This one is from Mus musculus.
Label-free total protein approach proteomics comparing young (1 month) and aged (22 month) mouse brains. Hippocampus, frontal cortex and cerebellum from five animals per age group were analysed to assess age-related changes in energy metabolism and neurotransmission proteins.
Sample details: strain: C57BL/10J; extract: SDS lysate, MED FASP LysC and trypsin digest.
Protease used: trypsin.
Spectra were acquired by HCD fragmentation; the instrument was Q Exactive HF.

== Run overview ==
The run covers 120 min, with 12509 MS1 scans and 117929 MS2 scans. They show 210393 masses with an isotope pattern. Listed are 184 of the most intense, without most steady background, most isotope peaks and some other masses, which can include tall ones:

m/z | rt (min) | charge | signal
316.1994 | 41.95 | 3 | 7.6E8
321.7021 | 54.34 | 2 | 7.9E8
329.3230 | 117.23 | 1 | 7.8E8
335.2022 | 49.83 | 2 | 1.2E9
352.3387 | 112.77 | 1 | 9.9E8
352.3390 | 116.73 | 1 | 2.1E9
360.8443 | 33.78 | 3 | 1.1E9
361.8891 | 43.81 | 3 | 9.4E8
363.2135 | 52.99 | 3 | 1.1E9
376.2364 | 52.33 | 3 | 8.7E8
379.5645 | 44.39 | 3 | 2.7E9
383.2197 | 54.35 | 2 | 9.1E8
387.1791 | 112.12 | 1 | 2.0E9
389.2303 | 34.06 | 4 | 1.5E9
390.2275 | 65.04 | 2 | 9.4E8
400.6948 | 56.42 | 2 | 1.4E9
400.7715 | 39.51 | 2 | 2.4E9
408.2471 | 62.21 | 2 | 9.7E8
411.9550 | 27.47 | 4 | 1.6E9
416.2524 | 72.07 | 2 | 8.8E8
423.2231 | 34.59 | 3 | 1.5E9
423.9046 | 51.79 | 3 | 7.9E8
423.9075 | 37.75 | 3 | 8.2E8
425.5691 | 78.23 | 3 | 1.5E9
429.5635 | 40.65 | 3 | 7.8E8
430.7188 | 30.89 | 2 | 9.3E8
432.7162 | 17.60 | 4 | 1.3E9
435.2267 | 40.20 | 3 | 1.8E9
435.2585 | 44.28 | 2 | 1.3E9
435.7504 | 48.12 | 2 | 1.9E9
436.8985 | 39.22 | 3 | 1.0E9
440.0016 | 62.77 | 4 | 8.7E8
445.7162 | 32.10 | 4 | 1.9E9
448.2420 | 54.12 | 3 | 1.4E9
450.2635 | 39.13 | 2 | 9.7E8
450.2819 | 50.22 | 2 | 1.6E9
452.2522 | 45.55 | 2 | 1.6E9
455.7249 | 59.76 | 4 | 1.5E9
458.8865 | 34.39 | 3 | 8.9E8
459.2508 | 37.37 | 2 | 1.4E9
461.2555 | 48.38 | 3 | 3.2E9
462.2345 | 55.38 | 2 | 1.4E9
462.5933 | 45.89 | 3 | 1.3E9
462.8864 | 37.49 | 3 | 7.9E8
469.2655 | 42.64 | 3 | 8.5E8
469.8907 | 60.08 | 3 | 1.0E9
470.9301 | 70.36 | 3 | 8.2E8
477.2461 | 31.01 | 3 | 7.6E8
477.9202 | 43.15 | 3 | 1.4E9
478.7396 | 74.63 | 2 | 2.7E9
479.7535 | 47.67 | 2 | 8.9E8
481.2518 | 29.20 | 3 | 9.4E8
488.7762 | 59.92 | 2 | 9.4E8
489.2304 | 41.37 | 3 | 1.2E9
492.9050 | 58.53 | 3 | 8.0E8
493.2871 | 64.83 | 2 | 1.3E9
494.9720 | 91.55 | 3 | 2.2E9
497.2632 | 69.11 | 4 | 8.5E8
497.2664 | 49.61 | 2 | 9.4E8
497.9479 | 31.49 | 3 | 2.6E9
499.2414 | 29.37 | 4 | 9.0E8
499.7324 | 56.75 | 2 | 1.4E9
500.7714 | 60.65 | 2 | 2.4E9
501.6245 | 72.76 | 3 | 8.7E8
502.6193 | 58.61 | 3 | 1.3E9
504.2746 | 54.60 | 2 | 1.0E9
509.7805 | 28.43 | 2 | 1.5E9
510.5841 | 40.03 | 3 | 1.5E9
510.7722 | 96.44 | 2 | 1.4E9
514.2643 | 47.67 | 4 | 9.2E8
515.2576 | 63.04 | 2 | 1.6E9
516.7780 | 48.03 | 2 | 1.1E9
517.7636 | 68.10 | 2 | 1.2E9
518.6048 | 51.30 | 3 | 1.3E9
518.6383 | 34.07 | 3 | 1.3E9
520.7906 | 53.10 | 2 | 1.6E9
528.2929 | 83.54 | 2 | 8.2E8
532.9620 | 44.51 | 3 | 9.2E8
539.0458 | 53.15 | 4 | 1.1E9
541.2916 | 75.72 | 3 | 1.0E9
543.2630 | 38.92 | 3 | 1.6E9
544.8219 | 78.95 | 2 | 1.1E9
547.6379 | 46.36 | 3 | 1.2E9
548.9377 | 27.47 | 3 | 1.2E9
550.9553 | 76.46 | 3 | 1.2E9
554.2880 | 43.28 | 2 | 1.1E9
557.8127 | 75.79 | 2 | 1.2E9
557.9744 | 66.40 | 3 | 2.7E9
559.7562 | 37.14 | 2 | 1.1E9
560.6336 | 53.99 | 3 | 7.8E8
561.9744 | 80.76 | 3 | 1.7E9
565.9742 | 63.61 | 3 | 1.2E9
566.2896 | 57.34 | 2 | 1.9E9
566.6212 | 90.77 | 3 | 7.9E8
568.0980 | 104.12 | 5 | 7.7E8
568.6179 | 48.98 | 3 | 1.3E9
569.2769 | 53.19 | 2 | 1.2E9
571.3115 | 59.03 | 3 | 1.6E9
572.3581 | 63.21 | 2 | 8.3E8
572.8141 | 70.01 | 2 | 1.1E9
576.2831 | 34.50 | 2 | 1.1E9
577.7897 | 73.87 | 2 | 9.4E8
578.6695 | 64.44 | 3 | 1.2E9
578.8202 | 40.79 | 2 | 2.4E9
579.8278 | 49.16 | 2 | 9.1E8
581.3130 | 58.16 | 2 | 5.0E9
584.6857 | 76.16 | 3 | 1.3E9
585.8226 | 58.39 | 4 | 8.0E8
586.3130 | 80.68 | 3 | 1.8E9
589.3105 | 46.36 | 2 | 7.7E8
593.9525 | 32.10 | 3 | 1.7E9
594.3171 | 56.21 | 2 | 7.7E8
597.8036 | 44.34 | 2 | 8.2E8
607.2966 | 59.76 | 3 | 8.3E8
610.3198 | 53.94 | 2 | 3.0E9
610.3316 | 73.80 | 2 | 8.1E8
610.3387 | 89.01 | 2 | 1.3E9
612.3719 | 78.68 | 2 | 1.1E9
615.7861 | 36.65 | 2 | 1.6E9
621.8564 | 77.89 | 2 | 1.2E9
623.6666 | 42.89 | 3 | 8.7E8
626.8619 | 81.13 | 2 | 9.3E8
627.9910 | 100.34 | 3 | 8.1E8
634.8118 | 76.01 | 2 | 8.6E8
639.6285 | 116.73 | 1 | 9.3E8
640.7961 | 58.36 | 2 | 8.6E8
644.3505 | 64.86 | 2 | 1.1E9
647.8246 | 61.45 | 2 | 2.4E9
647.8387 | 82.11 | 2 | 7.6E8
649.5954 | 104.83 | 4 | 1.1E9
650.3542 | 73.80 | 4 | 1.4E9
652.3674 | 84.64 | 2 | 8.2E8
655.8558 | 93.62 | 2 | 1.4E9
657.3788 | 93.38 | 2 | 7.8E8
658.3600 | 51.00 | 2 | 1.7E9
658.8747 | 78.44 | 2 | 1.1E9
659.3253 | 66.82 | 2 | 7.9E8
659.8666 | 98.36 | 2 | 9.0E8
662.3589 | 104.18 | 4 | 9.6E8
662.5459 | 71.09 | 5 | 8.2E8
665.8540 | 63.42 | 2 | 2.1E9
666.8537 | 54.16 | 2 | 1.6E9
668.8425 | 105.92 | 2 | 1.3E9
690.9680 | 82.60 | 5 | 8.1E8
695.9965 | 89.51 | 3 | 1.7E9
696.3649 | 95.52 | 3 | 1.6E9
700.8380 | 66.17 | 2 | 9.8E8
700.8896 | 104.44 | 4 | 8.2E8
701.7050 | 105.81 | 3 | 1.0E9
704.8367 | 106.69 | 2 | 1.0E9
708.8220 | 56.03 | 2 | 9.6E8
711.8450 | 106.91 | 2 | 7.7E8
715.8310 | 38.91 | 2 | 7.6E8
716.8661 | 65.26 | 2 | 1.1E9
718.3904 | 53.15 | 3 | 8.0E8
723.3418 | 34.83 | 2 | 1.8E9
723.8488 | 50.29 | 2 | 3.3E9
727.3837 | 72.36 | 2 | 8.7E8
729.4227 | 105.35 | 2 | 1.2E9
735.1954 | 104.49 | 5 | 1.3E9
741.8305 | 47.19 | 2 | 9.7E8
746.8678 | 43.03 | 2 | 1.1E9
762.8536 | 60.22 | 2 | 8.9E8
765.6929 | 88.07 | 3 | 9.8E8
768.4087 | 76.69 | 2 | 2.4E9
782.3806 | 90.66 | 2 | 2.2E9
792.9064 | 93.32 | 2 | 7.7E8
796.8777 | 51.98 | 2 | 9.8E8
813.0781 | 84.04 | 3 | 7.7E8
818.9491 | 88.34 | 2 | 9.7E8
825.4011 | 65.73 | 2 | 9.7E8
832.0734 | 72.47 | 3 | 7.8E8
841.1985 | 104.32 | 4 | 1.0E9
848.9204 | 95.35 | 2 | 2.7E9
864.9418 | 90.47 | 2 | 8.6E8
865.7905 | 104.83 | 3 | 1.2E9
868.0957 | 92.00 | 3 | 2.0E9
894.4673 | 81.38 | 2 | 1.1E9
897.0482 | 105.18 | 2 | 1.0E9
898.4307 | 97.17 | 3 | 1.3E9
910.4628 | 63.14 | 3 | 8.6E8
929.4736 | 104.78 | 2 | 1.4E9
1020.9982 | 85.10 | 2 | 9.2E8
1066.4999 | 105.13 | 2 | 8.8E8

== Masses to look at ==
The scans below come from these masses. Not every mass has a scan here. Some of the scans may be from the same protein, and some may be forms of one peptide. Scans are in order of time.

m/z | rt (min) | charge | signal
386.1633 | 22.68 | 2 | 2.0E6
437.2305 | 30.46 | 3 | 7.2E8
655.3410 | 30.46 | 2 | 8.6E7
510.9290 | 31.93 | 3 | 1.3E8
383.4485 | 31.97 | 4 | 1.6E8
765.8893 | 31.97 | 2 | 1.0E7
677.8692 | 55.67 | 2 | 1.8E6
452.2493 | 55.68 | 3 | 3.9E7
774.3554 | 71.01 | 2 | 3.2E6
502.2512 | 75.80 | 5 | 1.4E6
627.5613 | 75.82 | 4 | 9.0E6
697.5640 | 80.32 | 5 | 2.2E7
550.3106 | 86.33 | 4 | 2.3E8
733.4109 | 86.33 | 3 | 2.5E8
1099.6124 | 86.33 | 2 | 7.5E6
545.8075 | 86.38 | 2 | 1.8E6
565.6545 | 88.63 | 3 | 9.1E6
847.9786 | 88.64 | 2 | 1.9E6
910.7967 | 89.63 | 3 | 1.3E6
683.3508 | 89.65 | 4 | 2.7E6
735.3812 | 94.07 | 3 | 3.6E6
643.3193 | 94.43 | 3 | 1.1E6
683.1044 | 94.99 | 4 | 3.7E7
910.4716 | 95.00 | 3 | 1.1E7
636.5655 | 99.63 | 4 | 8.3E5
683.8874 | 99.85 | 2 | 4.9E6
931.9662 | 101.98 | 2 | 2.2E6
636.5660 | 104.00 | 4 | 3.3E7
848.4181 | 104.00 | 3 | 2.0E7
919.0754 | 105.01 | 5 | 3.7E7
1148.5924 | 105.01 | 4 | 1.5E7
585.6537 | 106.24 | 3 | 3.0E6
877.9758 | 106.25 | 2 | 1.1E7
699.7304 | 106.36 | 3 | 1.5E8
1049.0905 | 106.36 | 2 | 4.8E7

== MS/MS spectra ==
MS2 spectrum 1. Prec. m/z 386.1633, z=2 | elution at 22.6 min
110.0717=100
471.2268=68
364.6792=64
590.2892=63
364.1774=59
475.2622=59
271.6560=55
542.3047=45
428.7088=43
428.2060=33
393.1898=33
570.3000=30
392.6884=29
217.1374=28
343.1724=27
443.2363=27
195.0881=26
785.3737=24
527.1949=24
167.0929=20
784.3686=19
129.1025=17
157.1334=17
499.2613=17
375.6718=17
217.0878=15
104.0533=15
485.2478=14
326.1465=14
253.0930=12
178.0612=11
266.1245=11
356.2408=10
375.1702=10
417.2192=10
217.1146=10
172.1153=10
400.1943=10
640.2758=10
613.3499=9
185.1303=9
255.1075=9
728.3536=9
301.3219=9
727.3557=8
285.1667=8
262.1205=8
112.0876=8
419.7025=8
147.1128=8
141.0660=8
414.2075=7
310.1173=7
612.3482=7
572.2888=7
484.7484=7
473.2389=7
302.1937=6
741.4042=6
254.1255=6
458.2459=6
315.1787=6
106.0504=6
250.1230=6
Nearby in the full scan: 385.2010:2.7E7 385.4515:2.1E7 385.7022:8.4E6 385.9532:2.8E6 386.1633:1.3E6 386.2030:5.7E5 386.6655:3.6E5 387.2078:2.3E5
Top hit: MLSSCCK
Chance of being right: 90%
Explained peaks:
imm M 104.0533
y1-H2O 129.1025
y1 147.1128
a2 217.1374
y2 250.1230
y5 527.1949
y6 640.2758

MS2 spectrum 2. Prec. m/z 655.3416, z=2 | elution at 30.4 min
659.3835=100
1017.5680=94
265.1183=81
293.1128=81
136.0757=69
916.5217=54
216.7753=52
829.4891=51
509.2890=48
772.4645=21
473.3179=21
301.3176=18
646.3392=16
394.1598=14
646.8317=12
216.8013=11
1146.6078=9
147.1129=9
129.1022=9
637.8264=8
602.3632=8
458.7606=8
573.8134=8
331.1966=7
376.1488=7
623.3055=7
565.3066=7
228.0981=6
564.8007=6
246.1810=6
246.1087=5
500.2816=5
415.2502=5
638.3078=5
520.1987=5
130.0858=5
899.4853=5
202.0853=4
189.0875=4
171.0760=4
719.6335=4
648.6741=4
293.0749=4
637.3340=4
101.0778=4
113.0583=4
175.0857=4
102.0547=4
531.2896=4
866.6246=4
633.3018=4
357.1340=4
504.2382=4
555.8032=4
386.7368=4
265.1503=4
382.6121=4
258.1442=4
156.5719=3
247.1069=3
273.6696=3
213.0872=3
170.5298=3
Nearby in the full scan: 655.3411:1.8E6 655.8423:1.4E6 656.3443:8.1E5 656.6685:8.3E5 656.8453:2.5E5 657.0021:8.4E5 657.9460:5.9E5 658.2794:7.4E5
Top hit: YETSGIGEARVK
Chance of being right: 99%
Explained peaks:
imm E 102.0547
y1-H2O 129.1022
y1-NH3 130.0858
imm Y 136.0757
y1 147.1129
internal TS-H2O 171.0760
internal TS 189.0875
internal TSG-H2O 228.0981
internal TSG 246.1087
y2 246.1810
internal SGI 258.1442
a2 265.1183
b2 293.1128
b3-H2O 376.1488
y7^2 386.7368
b3 394.1598
y8^2 415.2502
y9^2 458.7606
y4 473.3179
y10-H2O^2 500.2816
y10^2 509.2890
b5-H2O 520.1987
y11-H2O^2 564.8007
y11-H2O^2 M+1 565.3066
y11^2 573.8134
y5 602.3632
prec-H2O^2 646.3392
prec-NH3^2 646.8317
y6 659.3835
y7 772.4645
y8 829.4891
y9-NH3 899.4853
y9 916.5217
y10 1017.5680
y11 1146.6078

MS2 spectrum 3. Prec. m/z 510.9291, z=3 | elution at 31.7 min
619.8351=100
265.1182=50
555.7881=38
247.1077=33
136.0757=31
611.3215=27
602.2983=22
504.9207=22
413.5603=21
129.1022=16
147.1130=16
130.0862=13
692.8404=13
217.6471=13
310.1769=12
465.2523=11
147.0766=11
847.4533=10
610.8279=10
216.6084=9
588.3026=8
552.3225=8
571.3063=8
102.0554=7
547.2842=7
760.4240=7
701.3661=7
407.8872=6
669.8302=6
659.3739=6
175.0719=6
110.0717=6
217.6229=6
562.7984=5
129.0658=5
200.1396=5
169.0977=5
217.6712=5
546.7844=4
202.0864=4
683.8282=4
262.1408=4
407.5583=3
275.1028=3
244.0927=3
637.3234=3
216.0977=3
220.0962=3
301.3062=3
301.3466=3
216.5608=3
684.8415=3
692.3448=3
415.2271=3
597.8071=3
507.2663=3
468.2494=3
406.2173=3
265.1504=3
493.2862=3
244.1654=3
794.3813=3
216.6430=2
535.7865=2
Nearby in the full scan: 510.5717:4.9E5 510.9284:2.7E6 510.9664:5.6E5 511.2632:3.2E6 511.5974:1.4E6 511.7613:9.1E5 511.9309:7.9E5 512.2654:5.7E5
Top hit: EYPAVRYRGEYK
Chance of being right: 99%
Explained peaks:
a1 102.0554
y1-H2O 129.1022
y1-NH3 130.0862
imm Y 136.0757
y2-NH3^2 147.0766
y1 147.1130
internal PA 169.0977
a2 265.1182
b2-H2O 275.1028
y2 310.1769
y10^3 413.5603
prec-H2O^3 504.9207
y8^2 535.7865
b9^2 546.7844
y9-NH3^2 562.7984
y9^2 571.3063
b10-H2O^2 602.2983
y10-H2O^2 610.8279
y10-NH3^2 611.3215
y10^2 619.8351
b11-H2O^2 683.8282
b11^2 692.8404
y11^2 701.3661

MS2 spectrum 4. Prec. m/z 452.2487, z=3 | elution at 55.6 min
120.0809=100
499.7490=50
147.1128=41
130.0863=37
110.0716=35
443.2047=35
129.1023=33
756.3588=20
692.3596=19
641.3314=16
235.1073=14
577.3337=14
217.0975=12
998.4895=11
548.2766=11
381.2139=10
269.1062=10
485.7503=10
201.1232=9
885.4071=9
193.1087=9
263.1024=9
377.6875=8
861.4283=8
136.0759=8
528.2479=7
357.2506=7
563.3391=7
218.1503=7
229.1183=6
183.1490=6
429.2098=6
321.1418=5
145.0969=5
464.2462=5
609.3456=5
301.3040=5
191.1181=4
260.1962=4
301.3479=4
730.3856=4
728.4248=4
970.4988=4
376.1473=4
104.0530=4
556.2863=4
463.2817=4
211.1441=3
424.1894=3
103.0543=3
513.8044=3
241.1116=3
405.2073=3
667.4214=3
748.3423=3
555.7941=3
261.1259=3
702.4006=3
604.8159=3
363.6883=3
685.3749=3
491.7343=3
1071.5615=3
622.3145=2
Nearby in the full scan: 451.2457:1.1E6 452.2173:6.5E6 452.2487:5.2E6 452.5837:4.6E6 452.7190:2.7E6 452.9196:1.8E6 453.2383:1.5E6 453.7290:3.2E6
Top hit: HMESRIMIPLK
Chance of being right: 99%
Explained peaks:
imm M 104.0530
imm H 110.0716
y1-H2O 129.1023
y1-NH3 130.0863
y1 147.1128
a2 241.1116
y2 260.1962
b2 269.1062
b5^2 321.1418
y3 357.2506
b6^2 377.6875
b7^2 443.2047
b8^2 499.7490
b9^2 548.2766
b10^2 604.8159
y10^2 609.3456
b7 885.4071
a8 970.4988
b8 998.4895

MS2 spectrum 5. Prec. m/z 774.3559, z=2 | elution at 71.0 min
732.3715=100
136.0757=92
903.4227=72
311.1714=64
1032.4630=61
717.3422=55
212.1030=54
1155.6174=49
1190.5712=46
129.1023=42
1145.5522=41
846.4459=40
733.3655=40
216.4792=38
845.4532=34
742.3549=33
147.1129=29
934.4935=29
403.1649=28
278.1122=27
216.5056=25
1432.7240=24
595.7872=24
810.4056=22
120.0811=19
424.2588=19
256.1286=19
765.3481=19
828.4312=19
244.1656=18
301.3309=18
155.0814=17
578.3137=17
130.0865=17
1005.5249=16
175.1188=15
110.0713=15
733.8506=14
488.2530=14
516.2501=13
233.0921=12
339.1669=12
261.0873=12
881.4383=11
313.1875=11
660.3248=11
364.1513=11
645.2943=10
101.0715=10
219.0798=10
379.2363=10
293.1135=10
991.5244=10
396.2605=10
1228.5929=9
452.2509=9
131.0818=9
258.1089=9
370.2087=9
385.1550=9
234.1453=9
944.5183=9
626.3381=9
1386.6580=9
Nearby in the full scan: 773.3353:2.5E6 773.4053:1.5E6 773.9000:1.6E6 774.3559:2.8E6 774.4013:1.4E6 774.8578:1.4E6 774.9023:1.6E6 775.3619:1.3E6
Top hit: PGTM[Oxidation]IEWGNNWAR
Chance of being right: 99%
Explained peaks:
b2 155.0814
y1 175.1188
b3 256.1286
b4-CH4SO 339.1669
b4-H2O 385.1550
b4 403.1649
b5-CH4SO 452.2509
a5 488.2530
b5 516.2501
b6 645.2943
y5 660.3248
y6 717.3422
prec-CH4SO^2 742.3549
prec-H2O^2 765.3481
y7 903.4227
y8 1032.4630
y9 1145.5522
y10-CH4SO 1228.5929
y12-CH4SO 1386.6580

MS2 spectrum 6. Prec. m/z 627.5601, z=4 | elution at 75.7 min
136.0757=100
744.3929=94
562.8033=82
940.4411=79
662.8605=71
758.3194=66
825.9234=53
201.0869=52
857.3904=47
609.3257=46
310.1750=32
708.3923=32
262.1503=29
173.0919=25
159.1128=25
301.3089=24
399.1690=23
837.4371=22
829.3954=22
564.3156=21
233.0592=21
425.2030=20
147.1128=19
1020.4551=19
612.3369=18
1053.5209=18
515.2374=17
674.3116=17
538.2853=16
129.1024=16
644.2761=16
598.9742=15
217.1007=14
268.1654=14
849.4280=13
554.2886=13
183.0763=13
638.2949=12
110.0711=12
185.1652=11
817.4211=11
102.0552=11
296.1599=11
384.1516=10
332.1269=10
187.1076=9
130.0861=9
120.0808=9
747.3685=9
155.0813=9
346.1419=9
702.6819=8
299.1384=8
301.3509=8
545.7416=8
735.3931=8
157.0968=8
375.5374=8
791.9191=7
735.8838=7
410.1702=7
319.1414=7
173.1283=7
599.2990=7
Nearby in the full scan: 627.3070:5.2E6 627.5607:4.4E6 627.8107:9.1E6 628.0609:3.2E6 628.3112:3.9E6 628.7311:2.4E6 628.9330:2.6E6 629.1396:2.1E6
Top hit: RGWDENVYYTVPLVRHMESR
Chance of being right: 90%
Explained peaks:
imm E 102.0552
imm H 110.0711
imm Y 136.0757
y2 262.1503
y9^3 375.5374
b4 515.2374
y9-NH3^2 554.2886
y9^2 562.8033
y10^2 612.3369
b5 644.2761
y11^2 662.8605
y12-H2O^2 735.3931
y12-NH3^2 735.8838
y12^2 744.3929
b6 758.3194
y13^2 825.9234
a7 829.3954
b7 857.3904
b8 1020.4551
Probably co-isolated: EAICEVALDYK/2 at m/z 627.30, with y1 147.1128, b2 201.0869, y2 310.1750, y3 425.2030, y4 538.2853, y5 609.3257, y6 708.3923, y7 837.4371, y8 940.4411, y9 1053.5209

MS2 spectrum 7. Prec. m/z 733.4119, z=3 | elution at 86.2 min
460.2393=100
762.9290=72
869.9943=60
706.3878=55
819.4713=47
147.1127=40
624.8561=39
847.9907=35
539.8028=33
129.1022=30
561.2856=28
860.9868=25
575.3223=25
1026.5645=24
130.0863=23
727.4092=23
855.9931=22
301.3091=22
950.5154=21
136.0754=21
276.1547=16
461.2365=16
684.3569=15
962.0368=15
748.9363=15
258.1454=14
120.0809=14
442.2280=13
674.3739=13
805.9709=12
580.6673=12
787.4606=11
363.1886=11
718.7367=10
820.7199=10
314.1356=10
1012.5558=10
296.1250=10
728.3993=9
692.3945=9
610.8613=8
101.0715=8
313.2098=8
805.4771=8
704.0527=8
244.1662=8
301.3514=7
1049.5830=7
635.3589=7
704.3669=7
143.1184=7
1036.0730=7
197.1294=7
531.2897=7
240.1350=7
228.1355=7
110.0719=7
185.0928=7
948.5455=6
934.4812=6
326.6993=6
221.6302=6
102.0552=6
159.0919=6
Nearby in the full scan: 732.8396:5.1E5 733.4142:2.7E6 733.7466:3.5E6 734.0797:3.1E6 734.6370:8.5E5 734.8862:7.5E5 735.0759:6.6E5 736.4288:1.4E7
Top hit: RREPLPSLEAVYLITPSEK
Chance of being right: 99%
Explained peaks:
imm E 102.0552
y1-H2O 129.1022
y1-NH3 130.0863
imm Y 136.0754
y1 147.1127
internal PS 185.0928
b3^2 221.6302
y2-H2O 258.1454
y2 276.1547
internal PSE-H2O 296.1250
b2 313.2098
internal PSE 314.1356
b5^2 326.6993
y3 363.1886
y4-H2O 442.2280
y4 460.2393
b9-NH3^2 531.2897
b9^2 539.8028
y5 561.2856
b10^2 575.3223
b11^2 624.8561
b5-NH3 635.3589
y6 674.3739
b12^2 706.3878
prec-H2O^3 727.4092
b13^2 762.9290
y7 787.4606
b14^2 819.4713
b15-H2O^2 860.9868
b15^2 869.9943
y8 950.5154
b17^2 962.0368
y18-H2O^2 1012.5558
b18^2 1026.5645
y9 1049.5830

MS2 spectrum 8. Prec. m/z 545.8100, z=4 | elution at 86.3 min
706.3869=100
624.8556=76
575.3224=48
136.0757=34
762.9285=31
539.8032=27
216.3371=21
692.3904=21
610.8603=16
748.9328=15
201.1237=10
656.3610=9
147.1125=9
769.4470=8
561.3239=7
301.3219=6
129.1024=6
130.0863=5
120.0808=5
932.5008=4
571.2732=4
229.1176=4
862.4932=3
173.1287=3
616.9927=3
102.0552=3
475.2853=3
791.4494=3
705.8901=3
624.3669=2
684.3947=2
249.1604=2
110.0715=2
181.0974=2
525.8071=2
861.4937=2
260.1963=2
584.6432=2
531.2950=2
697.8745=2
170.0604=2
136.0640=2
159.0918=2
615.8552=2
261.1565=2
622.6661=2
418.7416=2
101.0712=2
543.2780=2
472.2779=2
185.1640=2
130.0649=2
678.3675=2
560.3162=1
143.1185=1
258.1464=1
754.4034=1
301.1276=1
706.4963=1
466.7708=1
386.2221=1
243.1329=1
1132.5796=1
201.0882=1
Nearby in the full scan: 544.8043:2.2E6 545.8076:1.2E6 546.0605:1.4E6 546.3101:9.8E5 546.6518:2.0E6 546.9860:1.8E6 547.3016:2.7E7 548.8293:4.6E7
Top hit: RREPLPSLEAVYLIT[Dehydrated]PSEK
Chance of being right: 35%
Alternative assignments: RREPLPSLEAVYLITPSE[Dehydrated]K [30%]; RREPLPSLEAVYLITPS[Dehydrated]EK [25%]
Explained peaks, taking the likeliest candidate:
imm E 102.0552
y1-H2O 129.1024
y1-NH3 130.0863
imm Y 136.0757
y1 147.1125
internal SL-CO 173.1287
internal T[Dehydrated]P 181.0974
internal EA 201.0882
internal SL 201.1237
internal LE 243.1329
y2-H2O 258.1464
b7^2 418.7416
b8-NH3^2 466.7708
b8^2 475.2853
b9-NH3^2 531.2950
b9^2 539.8032
y5 543.2780
b10^2 575.3224
b11-H2O^2 615.8552
b11^2 624.8556
y6 656.3610
b12-NH3^2 697.8745
b12^2 706.3869
b13^2 762.9285
y7 769.4470
y8 932.5008

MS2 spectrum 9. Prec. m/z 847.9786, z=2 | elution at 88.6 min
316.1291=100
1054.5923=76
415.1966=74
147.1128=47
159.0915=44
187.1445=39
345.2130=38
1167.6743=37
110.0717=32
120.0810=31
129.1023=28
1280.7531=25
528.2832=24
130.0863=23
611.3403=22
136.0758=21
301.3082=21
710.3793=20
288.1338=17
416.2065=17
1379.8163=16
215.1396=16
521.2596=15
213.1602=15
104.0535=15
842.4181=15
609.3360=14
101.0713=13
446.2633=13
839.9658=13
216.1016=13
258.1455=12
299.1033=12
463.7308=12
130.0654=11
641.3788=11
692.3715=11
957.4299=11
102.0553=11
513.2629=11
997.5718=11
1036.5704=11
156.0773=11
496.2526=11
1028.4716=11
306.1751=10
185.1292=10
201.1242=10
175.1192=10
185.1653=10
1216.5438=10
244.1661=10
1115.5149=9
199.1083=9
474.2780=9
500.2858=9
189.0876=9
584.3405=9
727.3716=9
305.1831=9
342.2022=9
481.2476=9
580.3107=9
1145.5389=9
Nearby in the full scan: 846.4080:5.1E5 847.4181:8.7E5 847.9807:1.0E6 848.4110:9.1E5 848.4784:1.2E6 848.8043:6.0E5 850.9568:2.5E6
Top hit: WEVLIGSTHILTPTK
Chance of being right: 99%
Explained peaks:
imm E 102.0553
imm H 110.0717
y1-H2O 129.1023
y1-NH3 130.0863
y1 147.1128
imm W 159.0915
internal VL-CO 185.1653
internal LT-CO 187.1445
internal ST 189.0876
internal TP 199.1083
internal VL 213.1602
internal LT 215.1396
internal IGS 258.1455
a2 288.1338
b2 316.1291
internal EVL 342.2022
y3 345.2130
b3 415.1966
y4 446.2633
a4 500.2858
b4 528.2832
y11^2 584.3405
y9 997.5718
y10-H2O 1036.5704
y10 1054.5923
y11 1167.6743
y12 1280.7531
y13 1379.8163

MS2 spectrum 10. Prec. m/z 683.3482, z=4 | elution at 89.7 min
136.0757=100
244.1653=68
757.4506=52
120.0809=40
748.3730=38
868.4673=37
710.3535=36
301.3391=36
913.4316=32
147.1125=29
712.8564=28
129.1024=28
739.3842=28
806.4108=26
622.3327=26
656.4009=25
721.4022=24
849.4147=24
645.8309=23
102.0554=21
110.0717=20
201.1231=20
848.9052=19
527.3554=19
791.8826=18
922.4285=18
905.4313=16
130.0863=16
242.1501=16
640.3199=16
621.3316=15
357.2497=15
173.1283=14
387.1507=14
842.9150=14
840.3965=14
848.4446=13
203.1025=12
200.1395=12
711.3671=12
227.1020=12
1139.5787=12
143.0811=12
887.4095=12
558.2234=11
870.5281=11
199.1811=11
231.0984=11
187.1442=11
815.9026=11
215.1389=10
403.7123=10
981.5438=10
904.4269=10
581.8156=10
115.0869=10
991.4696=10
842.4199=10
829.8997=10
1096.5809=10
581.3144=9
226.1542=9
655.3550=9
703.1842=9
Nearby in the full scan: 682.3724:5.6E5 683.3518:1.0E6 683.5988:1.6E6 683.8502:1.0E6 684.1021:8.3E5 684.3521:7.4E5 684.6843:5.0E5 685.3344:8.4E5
Top hit: IQFHNVKPECLDAYN[Deamidated]SLTEAVLPK
Chance of being right: 95%
Explained peaks:
imm E 102.0554
imm H 110.0717
imm F 120.0809
y1-H2O 129.1024
y1-NH3 130.0863
imm Y 136.0757
y1 147.1125
internal SL-CO 173.1283
internal LT-CO 187.1442
internal SL 201.1231
internal TE-CO 203.1025
internal LT 215.1389
y2-H2O 226.1542
internal PE 227.1020
internal TE 231.0984
b2 242.1501
y2 244.1653
y3 357.2497
y5 527.3554
internal PECLD 558.2234
b5 640.3199
y6 656.4009
y13^2 711.3671
b12^2 712.8564
b6 739.3842
b13^2 748.3730
y7 757.4506
b14^2 829.8997
y8 870.5281
b15^2 887.4095
b16-NH3^2 922.4285

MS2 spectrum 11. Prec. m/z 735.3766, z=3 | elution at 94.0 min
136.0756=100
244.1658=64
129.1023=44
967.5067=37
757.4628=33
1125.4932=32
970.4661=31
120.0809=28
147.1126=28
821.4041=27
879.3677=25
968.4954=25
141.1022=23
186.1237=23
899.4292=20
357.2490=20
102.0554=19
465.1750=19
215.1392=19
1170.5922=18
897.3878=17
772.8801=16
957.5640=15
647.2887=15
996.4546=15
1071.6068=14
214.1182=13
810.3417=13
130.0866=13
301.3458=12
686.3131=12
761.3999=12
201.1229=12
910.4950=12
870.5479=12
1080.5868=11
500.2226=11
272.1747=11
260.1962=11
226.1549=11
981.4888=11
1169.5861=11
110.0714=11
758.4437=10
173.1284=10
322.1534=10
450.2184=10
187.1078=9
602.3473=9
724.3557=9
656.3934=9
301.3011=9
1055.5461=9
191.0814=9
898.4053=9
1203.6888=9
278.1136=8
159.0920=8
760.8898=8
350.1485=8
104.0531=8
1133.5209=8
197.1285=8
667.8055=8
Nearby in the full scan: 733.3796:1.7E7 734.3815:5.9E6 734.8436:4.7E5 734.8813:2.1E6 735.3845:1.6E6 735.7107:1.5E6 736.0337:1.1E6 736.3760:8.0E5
Compared with scan 10, this peptide measures about 526.26 Da lighter. The peaks in common include scan 10's y1, y2, y3 and y6.
Top hit: NVKPECLDAYNSLTEAVLPK
Chance of being right: 99%
Explained peaks:
imm E 102.0554
y1-H2O 129.1023
y1-NH3 130.0866
imm Y 136.0756
y1 147.1126
a2 186.1237
b2 214.1182
y2-H2O 226.1549
y2 244.1658
y3 357.2490
b8^2 450.2184
y6 656.3934
b12^2 667.8055
b13^2 724.3557
b8 899.4292
y9 957.5640
b9 970.4661
y10 1071.6068
b10 1133.5209

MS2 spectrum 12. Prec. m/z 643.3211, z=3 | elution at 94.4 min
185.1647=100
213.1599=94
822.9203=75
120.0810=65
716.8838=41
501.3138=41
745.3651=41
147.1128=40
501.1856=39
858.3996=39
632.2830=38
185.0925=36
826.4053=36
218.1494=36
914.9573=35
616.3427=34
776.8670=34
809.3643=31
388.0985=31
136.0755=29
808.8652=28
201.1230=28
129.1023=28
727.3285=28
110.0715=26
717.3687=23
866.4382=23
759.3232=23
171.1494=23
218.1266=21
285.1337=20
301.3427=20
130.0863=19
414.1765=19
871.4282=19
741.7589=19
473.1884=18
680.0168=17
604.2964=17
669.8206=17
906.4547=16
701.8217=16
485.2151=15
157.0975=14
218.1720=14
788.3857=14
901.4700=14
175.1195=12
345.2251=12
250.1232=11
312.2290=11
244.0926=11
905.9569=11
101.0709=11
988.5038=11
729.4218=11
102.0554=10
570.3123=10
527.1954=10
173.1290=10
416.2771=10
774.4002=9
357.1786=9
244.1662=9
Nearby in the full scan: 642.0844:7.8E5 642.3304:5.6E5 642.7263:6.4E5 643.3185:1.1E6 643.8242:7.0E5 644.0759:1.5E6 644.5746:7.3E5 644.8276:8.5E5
Relative to scan 1, the neutral mass is about 1156.63 Da heavier. Recurring here: that scan's y1, y2 and y5.
Top hit: VLVVDQLSM[Oxidation]RMLSSCCK
Chance of being right: 60%
Alternative assignments: VLVVDQLSMRM[Oxidation]LSSCCK [40%]
Explained peaks, taking the likeliest candidate:
imm Q 101.0709
y1-H2O 129.1023
y1-NH3 130.0863
y1 147.1128
a2 185.1647
b2 213.1599
y2 250.1232
b3 312.2290
internal DQL 357.1786
y5 527.1954
b10-H2O^2 570.3123
y12-CH4SO^2 669.8206
y12^2 701.8217
y13-CH4SO^2 727.3285
y13^2 759.3232
y14-CH4SO^2 776.8670
y14^2 808.8652
y14^2 M+1 809.3643
y15-CH4SO^2 826.4053
y15^2 858.3996
y16^2 914.9573
Probably co-isolated: FHEAFIPSPDGDRDIFIDGVVAR/4 at m/z 644.07, with y1 175.1195, b2 285.1337, y3 345.2251, b3 414.1765, b4 485.2151, y5 501.3138, y6 616.3427, b5 632.2830, y7 729.4218, b6 745.3651

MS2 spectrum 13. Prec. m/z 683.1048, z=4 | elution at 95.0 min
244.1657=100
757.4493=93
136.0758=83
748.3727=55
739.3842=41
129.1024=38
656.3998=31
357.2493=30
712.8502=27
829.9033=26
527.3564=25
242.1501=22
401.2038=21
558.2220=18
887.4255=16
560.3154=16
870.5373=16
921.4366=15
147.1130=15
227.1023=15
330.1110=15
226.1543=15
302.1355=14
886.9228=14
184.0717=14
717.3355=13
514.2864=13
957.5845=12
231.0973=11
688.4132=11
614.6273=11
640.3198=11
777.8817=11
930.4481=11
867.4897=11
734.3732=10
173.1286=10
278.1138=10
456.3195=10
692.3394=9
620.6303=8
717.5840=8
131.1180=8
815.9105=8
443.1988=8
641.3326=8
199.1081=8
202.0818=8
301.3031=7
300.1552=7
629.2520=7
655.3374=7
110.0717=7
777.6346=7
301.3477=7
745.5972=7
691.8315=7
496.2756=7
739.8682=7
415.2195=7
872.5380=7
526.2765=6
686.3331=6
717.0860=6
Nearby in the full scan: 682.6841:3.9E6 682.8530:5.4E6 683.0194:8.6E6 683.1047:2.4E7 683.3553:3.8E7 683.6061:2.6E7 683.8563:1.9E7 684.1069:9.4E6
Against scan 10, this peptide measures about 0.97 Da lighter. The peaks in common include scan 10's b14^2, y1, y2, y3, y5, y6, y7 and y8. Moved by the same mass, divided by the ion's charge: scan 10's b15^2 to 886.9228.
Top hit: IQFHNVKPECLDAYNSLTEAVLPK
Chance of being right: 99%
Explained peaks:
imm H 110.0717
y1-H2O 129.1024
imm Y 136.0758
y1 147.1130
internal NS-H2O 184.0717
internal PE-CO 199.1081
internal NS 202.0818
y2-H2O 226.1543
internal PE 227.1023
internal TE 231.0973
b2 242.1501
y2 244.1657
internal YN 278.1138
internal LDA 300.1552
internal TEA 302.1355
internal PEC 330.1110
y3 357.2493
internal TEAV 401.2038
internal LTEA 415.2195
internal PECL 443.1988
y4 456.3195
b4 526.2765
y5 527.3564
internal PECLD 558.2220
b16^3 620.6303
b5 640.3198
b11^2 655.3374
y6 656.3998
b12^2 712.8502
b6 739.3842
b13-NH3^2 739.8682
b13^2 748.3727
y7 757.4493
b14^2 829.9033
b7 867.4897
y8 870.5373
b15^2 886.9228
b15^2 M+1 887.4255
b16-H2O^2 921.4366
b16^2 930.4481

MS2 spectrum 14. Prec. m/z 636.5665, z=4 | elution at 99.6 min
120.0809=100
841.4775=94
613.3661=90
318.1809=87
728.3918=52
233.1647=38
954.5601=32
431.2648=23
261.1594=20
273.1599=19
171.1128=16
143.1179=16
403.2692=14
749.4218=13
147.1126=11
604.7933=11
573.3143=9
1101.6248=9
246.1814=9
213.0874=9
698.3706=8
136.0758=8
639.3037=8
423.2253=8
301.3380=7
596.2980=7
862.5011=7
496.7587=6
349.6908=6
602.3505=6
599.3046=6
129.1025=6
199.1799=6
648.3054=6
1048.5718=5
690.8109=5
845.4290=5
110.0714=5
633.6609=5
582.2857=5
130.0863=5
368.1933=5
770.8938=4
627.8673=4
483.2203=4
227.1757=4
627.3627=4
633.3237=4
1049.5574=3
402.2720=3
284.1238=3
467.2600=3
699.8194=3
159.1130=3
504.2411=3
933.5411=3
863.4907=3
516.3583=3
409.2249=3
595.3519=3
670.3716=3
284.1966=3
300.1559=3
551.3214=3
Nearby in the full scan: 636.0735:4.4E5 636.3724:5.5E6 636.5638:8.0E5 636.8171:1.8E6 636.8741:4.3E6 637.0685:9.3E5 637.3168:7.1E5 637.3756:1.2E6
Top hit: YRAAHVFFTDSCPDALFNELVK
Chance of being right: 99%
Explained peaks:
imm H 110.0714
imm F 120.0809
y1-H2O 129.1025
y1-NH3 130.0863
imm Y 136.0758
y1 147.1126
y2 246.1814
internal PDA 284.1238
b5^2 300.1559
b6^2 349.6908
b7^2 423.2253
b8^2 496.7587
y10^2 573.3143
b5-NH3 582.2857
b5 599.3046
y5 602.3505
b10^2 604.7933
b11-H2O^2 639.3037
b11^2 648.3054
b12-H2O^2 690.8109
b6 698.3706
b12^2 699.8194
y6 749.4218
y7 862.5011
y8 933.5411
y9 1048.5718
Probably co-isolated: GLFIIDPNGVVK/2 at m/z 636.37, with b2 171.1128, b3 318.1809, y4 402.2720, b4 431.2648, y6 613.3661, y7 728.3918, y8 841.4775, y9 954.5601, y10 1101.6248

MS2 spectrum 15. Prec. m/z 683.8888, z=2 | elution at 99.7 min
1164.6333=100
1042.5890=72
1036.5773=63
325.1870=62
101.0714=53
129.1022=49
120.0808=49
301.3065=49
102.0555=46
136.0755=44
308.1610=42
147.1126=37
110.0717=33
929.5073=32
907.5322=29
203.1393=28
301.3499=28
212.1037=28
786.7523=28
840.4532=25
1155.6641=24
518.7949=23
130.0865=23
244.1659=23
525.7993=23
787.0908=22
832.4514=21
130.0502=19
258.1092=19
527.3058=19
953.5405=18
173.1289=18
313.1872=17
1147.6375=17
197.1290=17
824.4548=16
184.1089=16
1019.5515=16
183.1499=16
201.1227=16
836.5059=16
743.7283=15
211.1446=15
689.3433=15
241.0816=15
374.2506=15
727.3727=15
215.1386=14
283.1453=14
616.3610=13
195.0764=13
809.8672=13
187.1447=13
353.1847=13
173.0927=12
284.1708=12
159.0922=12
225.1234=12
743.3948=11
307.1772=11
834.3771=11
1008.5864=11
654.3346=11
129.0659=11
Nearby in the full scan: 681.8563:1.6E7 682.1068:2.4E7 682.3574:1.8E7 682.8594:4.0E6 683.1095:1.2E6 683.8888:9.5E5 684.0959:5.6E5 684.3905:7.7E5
Top hit: NPILERLAEQIA
Chance of being right: 99%
Explained peaks:
imm Q 101.0714
imm E 102.0555
a2 184.1089
b2-NH3 195.0764
y2 203.1393
b2 212.1037
b3-H2O 307.1772
b3-NH3 308.1610
y3-H2O 313.1872
b3 325.1870
b9^2 518.7949
b7 836.5059
b8 907.5322
y8 929.5073
a9 1008.5864
b9-NH3 1019.5515
b9 1036.5773
y9 1042.5890
y10 1155.6641
b10 1164.6333

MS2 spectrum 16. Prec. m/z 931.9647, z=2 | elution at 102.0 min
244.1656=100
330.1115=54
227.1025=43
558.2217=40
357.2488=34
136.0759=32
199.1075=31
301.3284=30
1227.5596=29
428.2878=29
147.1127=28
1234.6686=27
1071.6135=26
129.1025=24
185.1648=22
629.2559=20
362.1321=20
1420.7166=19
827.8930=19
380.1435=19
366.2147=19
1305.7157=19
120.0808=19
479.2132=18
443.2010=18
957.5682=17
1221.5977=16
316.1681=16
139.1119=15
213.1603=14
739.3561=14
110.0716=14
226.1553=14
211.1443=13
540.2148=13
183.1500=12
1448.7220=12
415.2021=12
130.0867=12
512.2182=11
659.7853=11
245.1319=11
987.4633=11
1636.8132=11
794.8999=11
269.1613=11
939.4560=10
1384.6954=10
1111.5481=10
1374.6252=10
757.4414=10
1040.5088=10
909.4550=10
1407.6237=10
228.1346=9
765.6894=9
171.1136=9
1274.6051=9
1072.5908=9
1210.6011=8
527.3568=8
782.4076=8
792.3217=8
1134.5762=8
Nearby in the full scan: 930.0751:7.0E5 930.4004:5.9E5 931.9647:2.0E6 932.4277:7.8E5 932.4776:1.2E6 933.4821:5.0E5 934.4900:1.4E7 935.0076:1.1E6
Relative to scan 11, this peptide measures about 341.19 Da lighter. Shared peaks include scan 11's y1, y2, y3, y9 and y10. Moved by the same mass: that scan's b10 to 792.3217 (b7 here).
Top hit: PECLDAYNSLTEAVLPK
Chance of being right: 99%
Explained peaks:
y1-H2O 129.1025
y1-NH3 130.0867
imm Y 136.0759
y1 147.1127
internal AV 171.1136
internal LP-CO 183.1500
internal VL-CO 185.1648
a2 199.1075
internal LP 211.1443
internal VL 213.1603
y2-H2O 226.1553
b2 227.1025
y2 244.1656
b3 330.1115
y3 357.2488
a4 415.2021
b4 443.2010
y5 527.3568
b5-H2O 540.2148
b5 558.2217
b6 629.2559
y7 757.4414
b7 792.3217
y9 957.5682
y10 1071.6135
y11 1234.6686
y12 1305.7157
b13 1407.6237
y13 1420.7166
y15 1636.8132

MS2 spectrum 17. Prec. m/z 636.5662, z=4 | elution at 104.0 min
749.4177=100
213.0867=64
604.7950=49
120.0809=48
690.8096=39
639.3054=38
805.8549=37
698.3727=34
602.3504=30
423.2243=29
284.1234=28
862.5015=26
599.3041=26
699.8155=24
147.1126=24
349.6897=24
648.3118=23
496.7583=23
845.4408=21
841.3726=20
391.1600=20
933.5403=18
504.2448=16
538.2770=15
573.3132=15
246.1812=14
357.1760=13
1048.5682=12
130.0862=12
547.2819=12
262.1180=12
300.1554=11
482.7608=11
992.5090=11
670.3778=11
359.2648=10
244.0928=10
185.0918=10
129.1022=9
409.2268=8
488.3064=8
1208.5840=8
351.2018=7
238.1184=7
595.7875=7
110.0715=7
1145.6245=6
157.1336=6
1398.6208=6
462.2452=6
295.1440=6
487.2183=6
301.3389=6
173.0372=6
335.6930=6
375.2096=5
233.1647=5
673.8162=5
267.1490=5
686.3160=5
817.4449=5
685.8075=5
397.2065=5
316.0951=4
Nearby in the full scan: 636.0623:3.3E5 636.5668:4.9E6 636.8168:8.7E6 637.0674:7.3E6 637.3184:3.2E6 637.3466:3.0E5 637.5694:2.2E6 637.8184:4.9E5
The same precursor as scan 14, but 4 min later. Shared peaks include that scan's y1, y2, y5, y6, y7, y8, y9 and y10^2.
Top hit: YRAAHVFFTDSCPDALFNELVK
Chance of being right: 99%
Explained peaks:
imm H 110.0715
imm F 120.0809
y1-H2O 129.1022
y1-NH3 130.0862
y1 147.1126
internal PD-CO 185.0918
internal PD 213.0867
internal NE 244.0928
y2 246.1812
internal FN 262.1180
internal FF-CO 267.1490
internal PDA 284.1234
internal FF 295.1440
b5^2 300.1554
internal CPD 316.0951
b6^2 349.6897
internal NEL 357.1760
y3 359.2648
y6^2 375.2096
internal FNE 391.1600
internal PDAL 397.2065
b7^2 423.2243
b4 462.2452
y4 488.3064
b8^2 496.7583
internal LFNE 504.2448
b9-H2O^2 538.2770
b9^2 547.2819
y10^2 573.3132
b10-H2O^2 595.7875
b5 599.3041
y5 602.3504
b10^2 604.7950
b11-H2O^2 639.3054
b11^2 648.3118
a6 670.3778
b12-H2O^2 690.8096
b6 698.3727
b12^2 699.8155
y6 749.4177
b14^2 805.8549
a7 817.4449
b15^2 841.3726
b7 845.4408
y7 862.5015
y8 933.5403
b8 992.5090
y9 1048.5682
y10 1145.6245
b10 1208.5840
b12 1398.6208

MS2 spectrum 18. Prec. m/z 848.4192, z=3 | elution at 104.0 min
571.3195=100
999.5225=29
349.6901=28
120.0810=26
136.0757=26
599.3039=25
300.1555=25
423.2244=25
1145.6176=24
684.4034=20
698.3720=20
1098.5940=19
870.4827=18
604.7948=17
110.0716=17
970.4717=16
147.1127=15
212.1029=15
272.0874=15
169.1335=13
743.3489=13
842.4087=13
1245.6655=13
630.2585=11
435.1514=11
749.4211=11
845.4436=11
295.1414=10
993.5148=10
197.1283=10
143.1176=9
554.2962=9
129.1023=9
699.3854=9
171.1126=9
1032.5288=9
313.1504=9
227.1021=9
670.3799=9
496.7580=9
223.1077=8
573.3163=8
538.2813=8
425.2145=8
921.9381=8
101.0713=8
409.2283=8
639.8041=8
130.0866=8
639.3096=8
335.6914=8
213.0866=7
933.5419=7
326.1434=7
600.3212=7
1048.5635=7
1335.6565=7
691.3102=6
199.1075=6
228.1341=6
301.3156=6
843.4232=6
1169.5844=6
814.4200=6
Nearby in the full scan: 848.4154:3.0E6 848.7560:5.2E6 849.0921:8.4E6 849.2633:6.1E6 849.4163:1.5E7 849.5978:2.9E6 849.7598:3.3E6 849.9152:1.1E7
The same neutral mass as scan 17, in a different charge state and at about the same time. Shared peaks include that scan's b8^2, b10^2, y1, y6, y8, y9, y10 and y10^2.
Top hit: YRAAHVFFTDSCPDALFNELVK
Chance of being right: 90%
Explained peaks:
imm H 110.0716
imm F 120.0810
y1-H2O 129.1023
y1-NH3 130.0866
imm Y 136.0757
y1 147.1127
internal PD 213.0866
internal FF 295.1414
b5^2 300.1555
b6^2 349.6901
b7^2 423.2244
b8^2 496.7580
b9-H2O^2 538.2813
y10^2 573.3163
b5 599.3039
b10^2 604.7948
b11-H2O^2 639.3096
b11-NH3^2 639.8041
a6 670.3799
b6 698.3720
y6 749.4211
prec-H2O^3 842.4087
b7 845.4436
y8 933.5419
y9 1048.5635
y10 1145.6176
y12 1335.6565

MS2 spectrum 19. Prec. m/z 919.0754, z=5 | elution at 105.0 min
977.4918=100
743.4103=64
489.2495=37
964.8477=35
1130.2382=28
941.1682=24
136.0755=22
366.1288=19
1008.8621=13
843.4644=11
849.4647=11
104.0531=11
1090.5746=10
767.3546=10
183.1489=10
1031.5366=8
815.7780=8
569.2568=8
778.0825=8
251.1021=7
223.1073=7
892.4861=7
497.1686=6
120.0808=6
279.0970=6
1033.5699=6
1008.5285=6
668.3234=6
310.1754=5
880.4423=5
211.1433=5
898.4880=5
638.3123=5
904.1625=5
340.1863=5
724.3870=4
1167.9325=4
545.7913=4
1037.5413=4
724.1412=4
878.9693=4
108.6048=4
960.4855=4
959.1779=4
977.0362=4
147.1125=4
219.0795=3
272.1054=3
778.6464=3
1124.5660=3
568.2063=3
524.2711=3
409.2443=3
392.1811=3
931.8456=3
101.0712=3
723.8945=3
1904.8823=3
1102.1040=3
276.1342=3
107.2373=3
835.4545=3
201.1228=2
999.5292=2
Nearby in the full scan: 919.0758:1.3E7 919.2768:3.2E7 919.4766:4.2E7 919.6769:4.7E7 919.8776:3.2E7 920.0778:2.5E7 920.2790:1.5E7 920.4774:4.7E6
Top hit: ARSQLLILDRGFDPSSPVLHELTFQAMSYDLLPIENDVYK
Chance of being right: 99%
Explained peaks:
imm Q 101.0712
imm M 104.0531
imm F 120.0808
imm Y 136.0755
y1 147.1125
internal LP-CO 183.1489
internal LP 211.1433
internal MS 219.0795
internal SY-CO 223.1073
internal SY 251.1021
internal FQ 276.1342
internal YD 279.0970
y2 310.1754
internal PIE 340.1863
internal SYD 366.1288
internal YDL 392.1811
y3 409.2443
y8^2 489.2495
internal MSYD 497.1686
y4 524.2711
y9^2 545.7913
internal PIEND 569.2568
y5 638.3123
internal PIENDV 668.3234
b13^2 743.4103
y6 767.3546
b21^3 778.0825
b22^3 815.7780
b15^2 835.4545
b23^3 849.4647
b16^2 878.9693
y7 880.4423
b24^3 898.4880
b25^3 941.1682
b26^3 964.8477
b18^2 977.0362
y8 977.4918
b27^3 1008.5285
b27^3 M+1 1008.8621
b19^2 1033.5699
b28^3 1037.5413
y9 1090.5746
b20^2 1102.1040
b30^3 1130.2382
b31^3 1167.9325

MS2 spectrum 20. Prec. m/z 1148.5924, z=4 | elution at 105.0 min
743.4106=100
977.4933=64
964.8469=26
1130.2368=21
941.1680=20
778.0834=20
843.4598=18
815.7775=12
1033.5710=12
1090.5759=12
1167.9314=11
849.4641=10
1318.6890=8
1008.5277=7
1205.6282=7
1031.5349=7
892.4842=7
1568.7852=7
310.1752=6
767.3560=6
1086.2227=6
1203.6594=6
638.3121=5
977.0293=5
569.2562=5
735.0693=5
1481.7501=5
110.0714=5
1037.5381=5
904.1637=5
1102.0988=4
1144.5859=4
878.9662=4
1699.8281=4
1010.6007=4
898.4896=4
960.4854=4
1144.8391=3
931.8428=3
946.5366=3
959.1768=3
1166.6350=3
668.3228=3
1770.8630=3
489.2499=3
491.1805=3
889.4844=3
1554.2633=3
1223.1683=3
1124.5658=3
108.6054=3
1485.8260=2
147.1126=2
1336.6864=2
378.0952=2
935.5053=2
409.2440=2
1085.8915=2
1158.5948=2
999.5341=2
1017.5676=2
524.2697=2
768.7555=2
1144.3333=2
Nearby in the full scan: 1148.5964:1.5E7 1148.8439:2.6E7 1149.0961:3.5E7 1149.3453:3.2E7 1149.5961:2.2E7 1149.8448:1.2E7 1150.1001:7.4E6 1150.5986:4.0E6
Same neutral mass as scan 19, at another charge and at about the same time. The peaks in common include that scan's y2, y3, y4, y5, y6, y8, y8^2 and y9.
Top hit: ARSQLLILDRGFDPSSPVLHELTFQAMSYDLLPIENDVYK
Chance of being right: 99%
Explained peaks:
imm H 110.0714
y1 147.1126
y2 310.1752
y3 409.2440
y8^2 489.2499
y4 524.2697
internal PIEND 569.2562
y5 638.3121
internal PIENDV 668.3228
b20^3 735.0693
b13^2 743.4106
y6 767.3560
b21^3 778.0834
b22^3 815.7775
b23^3 849.4641
b16^2 878.9662
b24^3 898.4896
b25^3 941.1680
b26^3 964.8469
b18^2 977.0293
y8 977.4933
b27^3 1008.5277
b9 1010.6007
b19^2 1033.5710
b28^3 1037.5381
y9 1090.5759
b20^2 1102.0988
b30^3 1130.2368
prec-NH3^4 1144.3333
prec-NH3^4 M+1 1144.5859
prec-NH3^4 M+2 1144.8391
b31^3 1167.9314
y10 1203.6594
b32^3 1205.6282
b22^2 1223.1683
y11 1318.6890
y12 1481.7501
b13 1485.8260
y13 1568.7852
y14 1699.8281
y15 1770.8630

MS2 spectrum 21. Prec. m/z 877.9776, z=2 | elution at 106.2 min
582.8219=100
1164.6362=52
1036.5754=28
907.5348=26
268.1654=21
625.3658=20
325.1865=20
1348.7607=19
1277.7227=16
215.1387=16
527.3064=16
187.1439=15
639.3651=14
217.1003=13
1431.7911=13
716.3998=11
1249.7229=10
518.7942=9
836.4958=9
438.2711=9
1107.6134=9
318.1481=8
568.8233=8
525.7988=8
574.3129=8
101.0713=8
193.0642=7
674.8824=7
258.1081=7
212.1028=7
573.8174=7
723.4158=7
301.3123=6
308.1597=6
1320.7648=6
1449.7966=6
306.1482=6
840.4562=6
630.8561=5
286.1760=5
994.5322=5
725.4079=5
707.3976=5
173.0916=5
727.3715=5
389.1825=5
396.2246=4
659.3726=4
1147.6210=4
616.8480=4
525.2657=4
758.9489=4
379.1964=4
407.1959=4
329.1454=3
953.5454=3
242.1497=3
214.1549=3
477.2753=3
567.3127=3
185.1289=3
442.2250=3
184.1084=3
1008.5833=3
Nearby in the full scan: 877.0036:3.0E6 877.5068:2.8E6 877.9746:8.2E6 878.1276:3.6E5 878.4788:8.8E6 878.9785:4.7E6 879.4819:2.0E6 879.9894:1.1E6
Relative to scan 15, this peptide measures about 388.18 Da heavier. The peaks in common include scan 15's b2, b3, b7, b8, b9, b9^2 and b10.
Top hit: NPILERLAEQIATLCA
Chance of being right: 99%
Explained peaks:
imm Q 101.0713
internal AT 173.0916
a2 184.1084
internal LA 185.1289
internal TL-CO 187.1439
y2 193.0642
b2 212.1028
internal QI-CO 214.1549
internal TL 215.1387
internal LC 217.1003
internal QI 242.1497
internal EQ 258.1081
internal IAT-H2O 268.1654
internal IAT 286.1760
y3 306.1482
b3-NH3 308.1597
internal TLC 318.1481
b3 325.1865
internal AEQ 329.1454
y4-H2O 389.1825
y4 407.1959
b4 438.2711
b9^2 518.7942
b5 567.3127
b10-H2O^2 573.8174
b10-NH3^2 574.3129
b10^2 582.8219
b11-NH3^2 630.8561
b11^2 639.3651
b12^2 674.8824
b13-H2O^2 716.3998
b6 723.4158
b13^2 725.4079
b7 836.4958
b8 907.5348
a9 1008.5833
b9 1036.5754
b10-NH3 1147.6210
b10 1164.6362
a11 1249.7229
b11 1277.7227
a12 1320.7648
b12 1348.7607
b13-H2O 1431.7911
b13 1449.7966

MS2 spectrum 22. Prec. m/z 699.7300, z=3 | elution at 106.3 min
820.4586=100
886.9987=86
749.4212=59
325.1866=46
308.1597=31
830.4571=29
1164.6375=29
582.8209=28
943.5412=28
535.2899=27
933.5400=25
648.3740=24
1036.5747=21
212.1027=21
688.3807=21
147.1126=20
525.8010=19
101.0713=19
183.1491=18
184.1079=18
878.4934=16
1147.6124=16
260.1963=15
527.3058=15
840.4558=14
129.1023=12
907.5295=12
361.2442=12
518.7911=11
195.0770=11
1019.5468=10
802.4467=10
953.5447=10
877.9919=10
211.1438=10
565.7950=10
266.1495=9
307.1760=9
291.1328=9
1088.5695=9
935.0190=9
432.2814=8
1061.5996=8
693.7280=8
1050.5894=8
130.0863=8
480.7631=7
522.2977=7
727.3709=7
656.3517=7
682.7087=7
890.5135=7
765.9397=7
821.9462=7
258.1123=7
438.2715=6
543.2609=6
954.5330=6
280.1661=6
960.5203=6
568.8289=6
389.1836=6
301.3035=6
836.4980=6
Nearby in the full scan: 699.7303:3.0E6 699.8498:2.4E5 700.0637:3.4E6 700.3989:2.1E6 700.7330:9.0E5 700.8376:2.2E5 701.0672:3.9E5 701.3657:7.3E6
Compared with scan 21, this peptide measures about 342.23 Da heavier. The peaks in common include scan 21's b3, b4, b7, b8, b9, b9^2, b10 and b10^2. Shifted by that mass: that scan's y2 to 535.2899 (y5 here), y3 to 648.3740 (y6 here), y4 to 749.4212 (y7 here).
Top hit: NPILERLAEQIATLCATLK
Chance of being right: 99%
Explained peaks:
imm Q 101.0713
y1-H2O 129.1023
y1-NH3 130.0863
y1 147.1126
internal PI-CO 183.1491
a2 184.1079
b2-NH3 195.0770
internal PI 211.1438
b2 212.1027
y2 260.1963
b3-H2O 307.1760
b3-NH3 308.1597
b3 325.1866
y3 361.2442
internal ATLC 389.1836
y4 432.2814
b4 438.2715
b9^2 518.7911
y10-H2O^2 522.2977
y5 535.2899
b10^2 582.8209
y6 648.3740
prec-H2O^3 693.7280
y7 749.4212
y14^2 765.9397
y8-H2O 802.4467
y8 820.4586
y15-NH3^2 821.9462
y15^2 830.4571
b7 836.4980
y16-H2O^2 877.9919
y16-NH3^2 878.4934
y16^2 886.9987
b8-NH3 890.5135
b8 907.5295
y9 933.5400
y17-NH3^2 935.0190
y17^2 943.5412
b9-NH3 1019.5468
b9 1036.5747
y10 1061.5996
b10-NH3 1147.6124
b10 1164.6375

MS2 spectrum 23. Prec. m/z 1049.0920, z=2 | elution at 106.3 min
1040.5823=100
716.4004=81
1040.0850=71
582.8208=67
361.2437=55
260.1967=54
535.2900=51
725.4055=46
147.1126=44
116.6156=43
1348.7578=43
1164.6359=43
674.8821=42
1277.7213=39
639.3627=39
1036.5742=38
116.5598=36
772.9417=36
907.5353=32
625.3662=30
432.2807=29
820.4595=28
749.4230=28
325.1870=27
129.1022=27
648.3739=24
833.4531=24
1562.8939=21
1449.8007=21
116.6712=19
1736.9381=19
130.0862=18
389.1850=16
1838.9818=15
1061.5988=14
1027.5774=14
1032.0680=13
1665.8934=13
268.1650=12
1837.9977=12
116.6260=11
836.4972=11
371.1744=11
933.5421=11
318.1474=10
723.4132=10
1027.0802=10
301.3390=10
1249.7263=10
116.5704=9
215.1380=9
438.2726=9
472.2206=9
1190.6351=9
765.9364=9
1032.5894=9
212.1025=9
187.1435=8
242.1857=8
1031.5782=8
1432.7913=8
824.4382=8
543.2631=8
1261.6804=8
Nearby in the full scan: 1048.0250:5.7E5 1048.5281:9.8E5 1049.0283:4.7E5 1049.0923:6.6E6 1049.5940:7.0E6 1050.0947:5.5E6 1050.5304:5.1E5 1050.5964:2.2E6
Same neutral mass as scan 22, in a different charge state and at about the same time. Shared peaks include scan 22's y4, y5, y6, y7, y8, y9, y10 and y14^2.
Top hit: NPILERLAEQIATLCATLK
Chance of being right: 99%
Explained peaks:
y1-H2O 129.1022
y1-NH3 130.0862
y1 147.1126
internal TL-CO 187.1435
b2 212.1025
internal TL 215.1380
y2-H2O 242.1857
y2 260.1967
internal TLC 318.1474
b3 325.1870
y3 361.2437
internal ATLC 389.1850
y4 432.2807
b4 438.2726
y5 535.2900
b10^2 582.8208
b11^2 639.3627
y6 648.3739
b12^2 674.8821
b13-H2O^2 716.4004
b6 723.4132
b13^2 725.4055
y7 749.4230
y14^2 765.9364
b14-H2O^2 772.9417
y8 820.4595
b15^2 833.4531
b7 836.4972
b8 907.5353
y9 933.5421
b9 1036.5742
prec-H2O^2 1040.0850
prec-NH3^2 1040.5823
y10 1061.5988
b10 1164.6359
y11 1190.6351
a11 1249.7263
y12 1261.6804
b11 1277.7213
b12 1348.7578
b13 1449.8007
b14 1562.8939
b15 1665.8934
b16 1736.9381
b17 1837.9977

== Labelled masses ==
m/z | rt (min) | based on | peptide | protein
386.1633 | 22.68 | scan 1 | MLSSCCK | Stxbp1
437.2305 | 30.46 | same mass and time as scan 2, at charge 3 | YETSGIGEARVK | Stxbp1
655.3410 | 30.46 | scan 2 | YETSGIGEARVK | Stxbp1
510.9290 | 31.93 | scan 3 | EYPAVRYRGEYK | Stxbp1
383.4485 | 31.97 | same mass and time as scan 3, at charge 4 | EYPAVRYRGEYK | Stxbp1
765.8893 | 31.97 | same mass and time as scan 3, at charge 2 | EYPAVRYRGEYK | Stxbp1
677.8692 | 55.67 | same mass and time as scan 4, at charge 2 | HMESRIMIPLK | Nipsnap1
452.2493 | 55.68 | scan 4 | HMESRIMIPLK | Nipsnap1
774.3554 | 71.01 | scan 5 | PGTM[Oxidation]IEWGNNWAR | Nipsnap1
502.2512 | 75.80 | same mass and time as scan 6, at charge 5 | RGWDENVYYTVPLVRHMESR | Nipsnap1
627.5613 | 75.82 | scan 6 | RGWDENVYYTVPLVRHMESR | Nipsnap1
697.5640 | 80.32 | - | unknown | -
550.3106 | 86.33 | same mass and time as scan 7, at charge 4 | RREPLPSLEAVYLITPSEK | Stxbp1
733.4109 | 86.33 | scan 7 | RREPLPSLEAVYLITPSEK | Stxbp1
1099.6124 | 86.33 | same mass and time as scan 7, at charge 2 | RREPLPSLEAVYLITPSEK | Stxbp1
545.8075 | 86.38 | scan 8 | RREPLPSLEAVYLIT[Dehydrated]PSEK (site uncertain) | Stxbp1
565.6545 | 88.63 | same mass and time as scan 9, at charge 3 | WEVLIGSTHILTPTK | a variant or close relative of Stxbp1
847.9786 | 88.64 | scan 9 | WEVLIGSTHILTPTK | a variant or close relative of Stxbp1
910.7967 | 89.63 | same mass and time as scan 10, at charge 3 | IQFHNVKPECLDAYN[Deamidated]SLTEAVLPK | Nipsnap1
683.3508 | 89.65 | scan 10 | IQFHNVKPECLDAYN[Deamidated]SLTEAVLPK | Nipsnap1
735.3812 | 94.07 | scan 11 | NVKPECLDAYNSLTEAVLPK | Nipsnap1
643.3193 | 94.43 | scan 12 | VLVVDQLSM[Oxidation]RMLSSCCK (site uncertain) | Stxbp1
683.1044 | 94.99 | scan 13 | IQFHNVKPECLDAYNSLTEAVLPK | Nipsnap1
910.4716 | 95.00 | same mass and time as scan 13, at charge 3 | IQFHNVKPECLDAYNSLTEAVLPK | Nipsnap1
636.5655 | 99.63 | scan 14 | YRAAHVFFTDSCPDALFNELVK | Stxbp1
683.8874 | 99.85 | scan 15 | NPILERLAEQIA | Stxbp1
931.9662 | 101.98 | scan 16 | PECLDAYNSLTEAVLPK | Nipsnap1
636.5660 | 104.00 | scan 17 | YRAAHVFFTDSCPDALFNELVK | Stxbp1
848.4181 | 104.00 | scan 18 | YRAAHVFFTDSCPDALFNELVK | Stxbp1
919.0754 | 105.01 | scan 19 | ARSQLLILDRGFDPSSPVLHELTFQAMSYDLLPIENDVYK | Stxbp1
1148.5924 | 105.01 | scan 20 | ARSQLLILDRGFDPSSPVLHELTFQAMSYDLLPIENDVYK | Stxbp1
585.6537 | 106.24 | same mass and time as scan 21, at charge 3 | NPILERLAEQIATLCA | Stxbp1
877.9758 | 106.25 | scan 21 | NPILERLAEQIATLCA | Stxbp1
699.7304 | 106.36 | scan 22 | NPILERLAEQIATLCATLK | Stxbp1
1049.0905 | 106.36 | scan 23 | NPILERLAEQIATLCATLK | Stxbp1

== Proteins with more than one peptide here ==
- Scans 1, 2, 3, 7, 8, 9, 12, 14, 15, 17, 18, 19, 20, 21, 22 and 23: 11 peptides of Syntaxin-binding protein 1 (Stxbp1, O08599) or of its close relatives.
- Scans 4, 5, 6, 10, 11, 13 and 16: 6 peptides of Protein NipSnap homolog 1 (Nipsnap1, O55125). These scans cover residues 74-97, 194-206 and 254-279 of its 284 residues.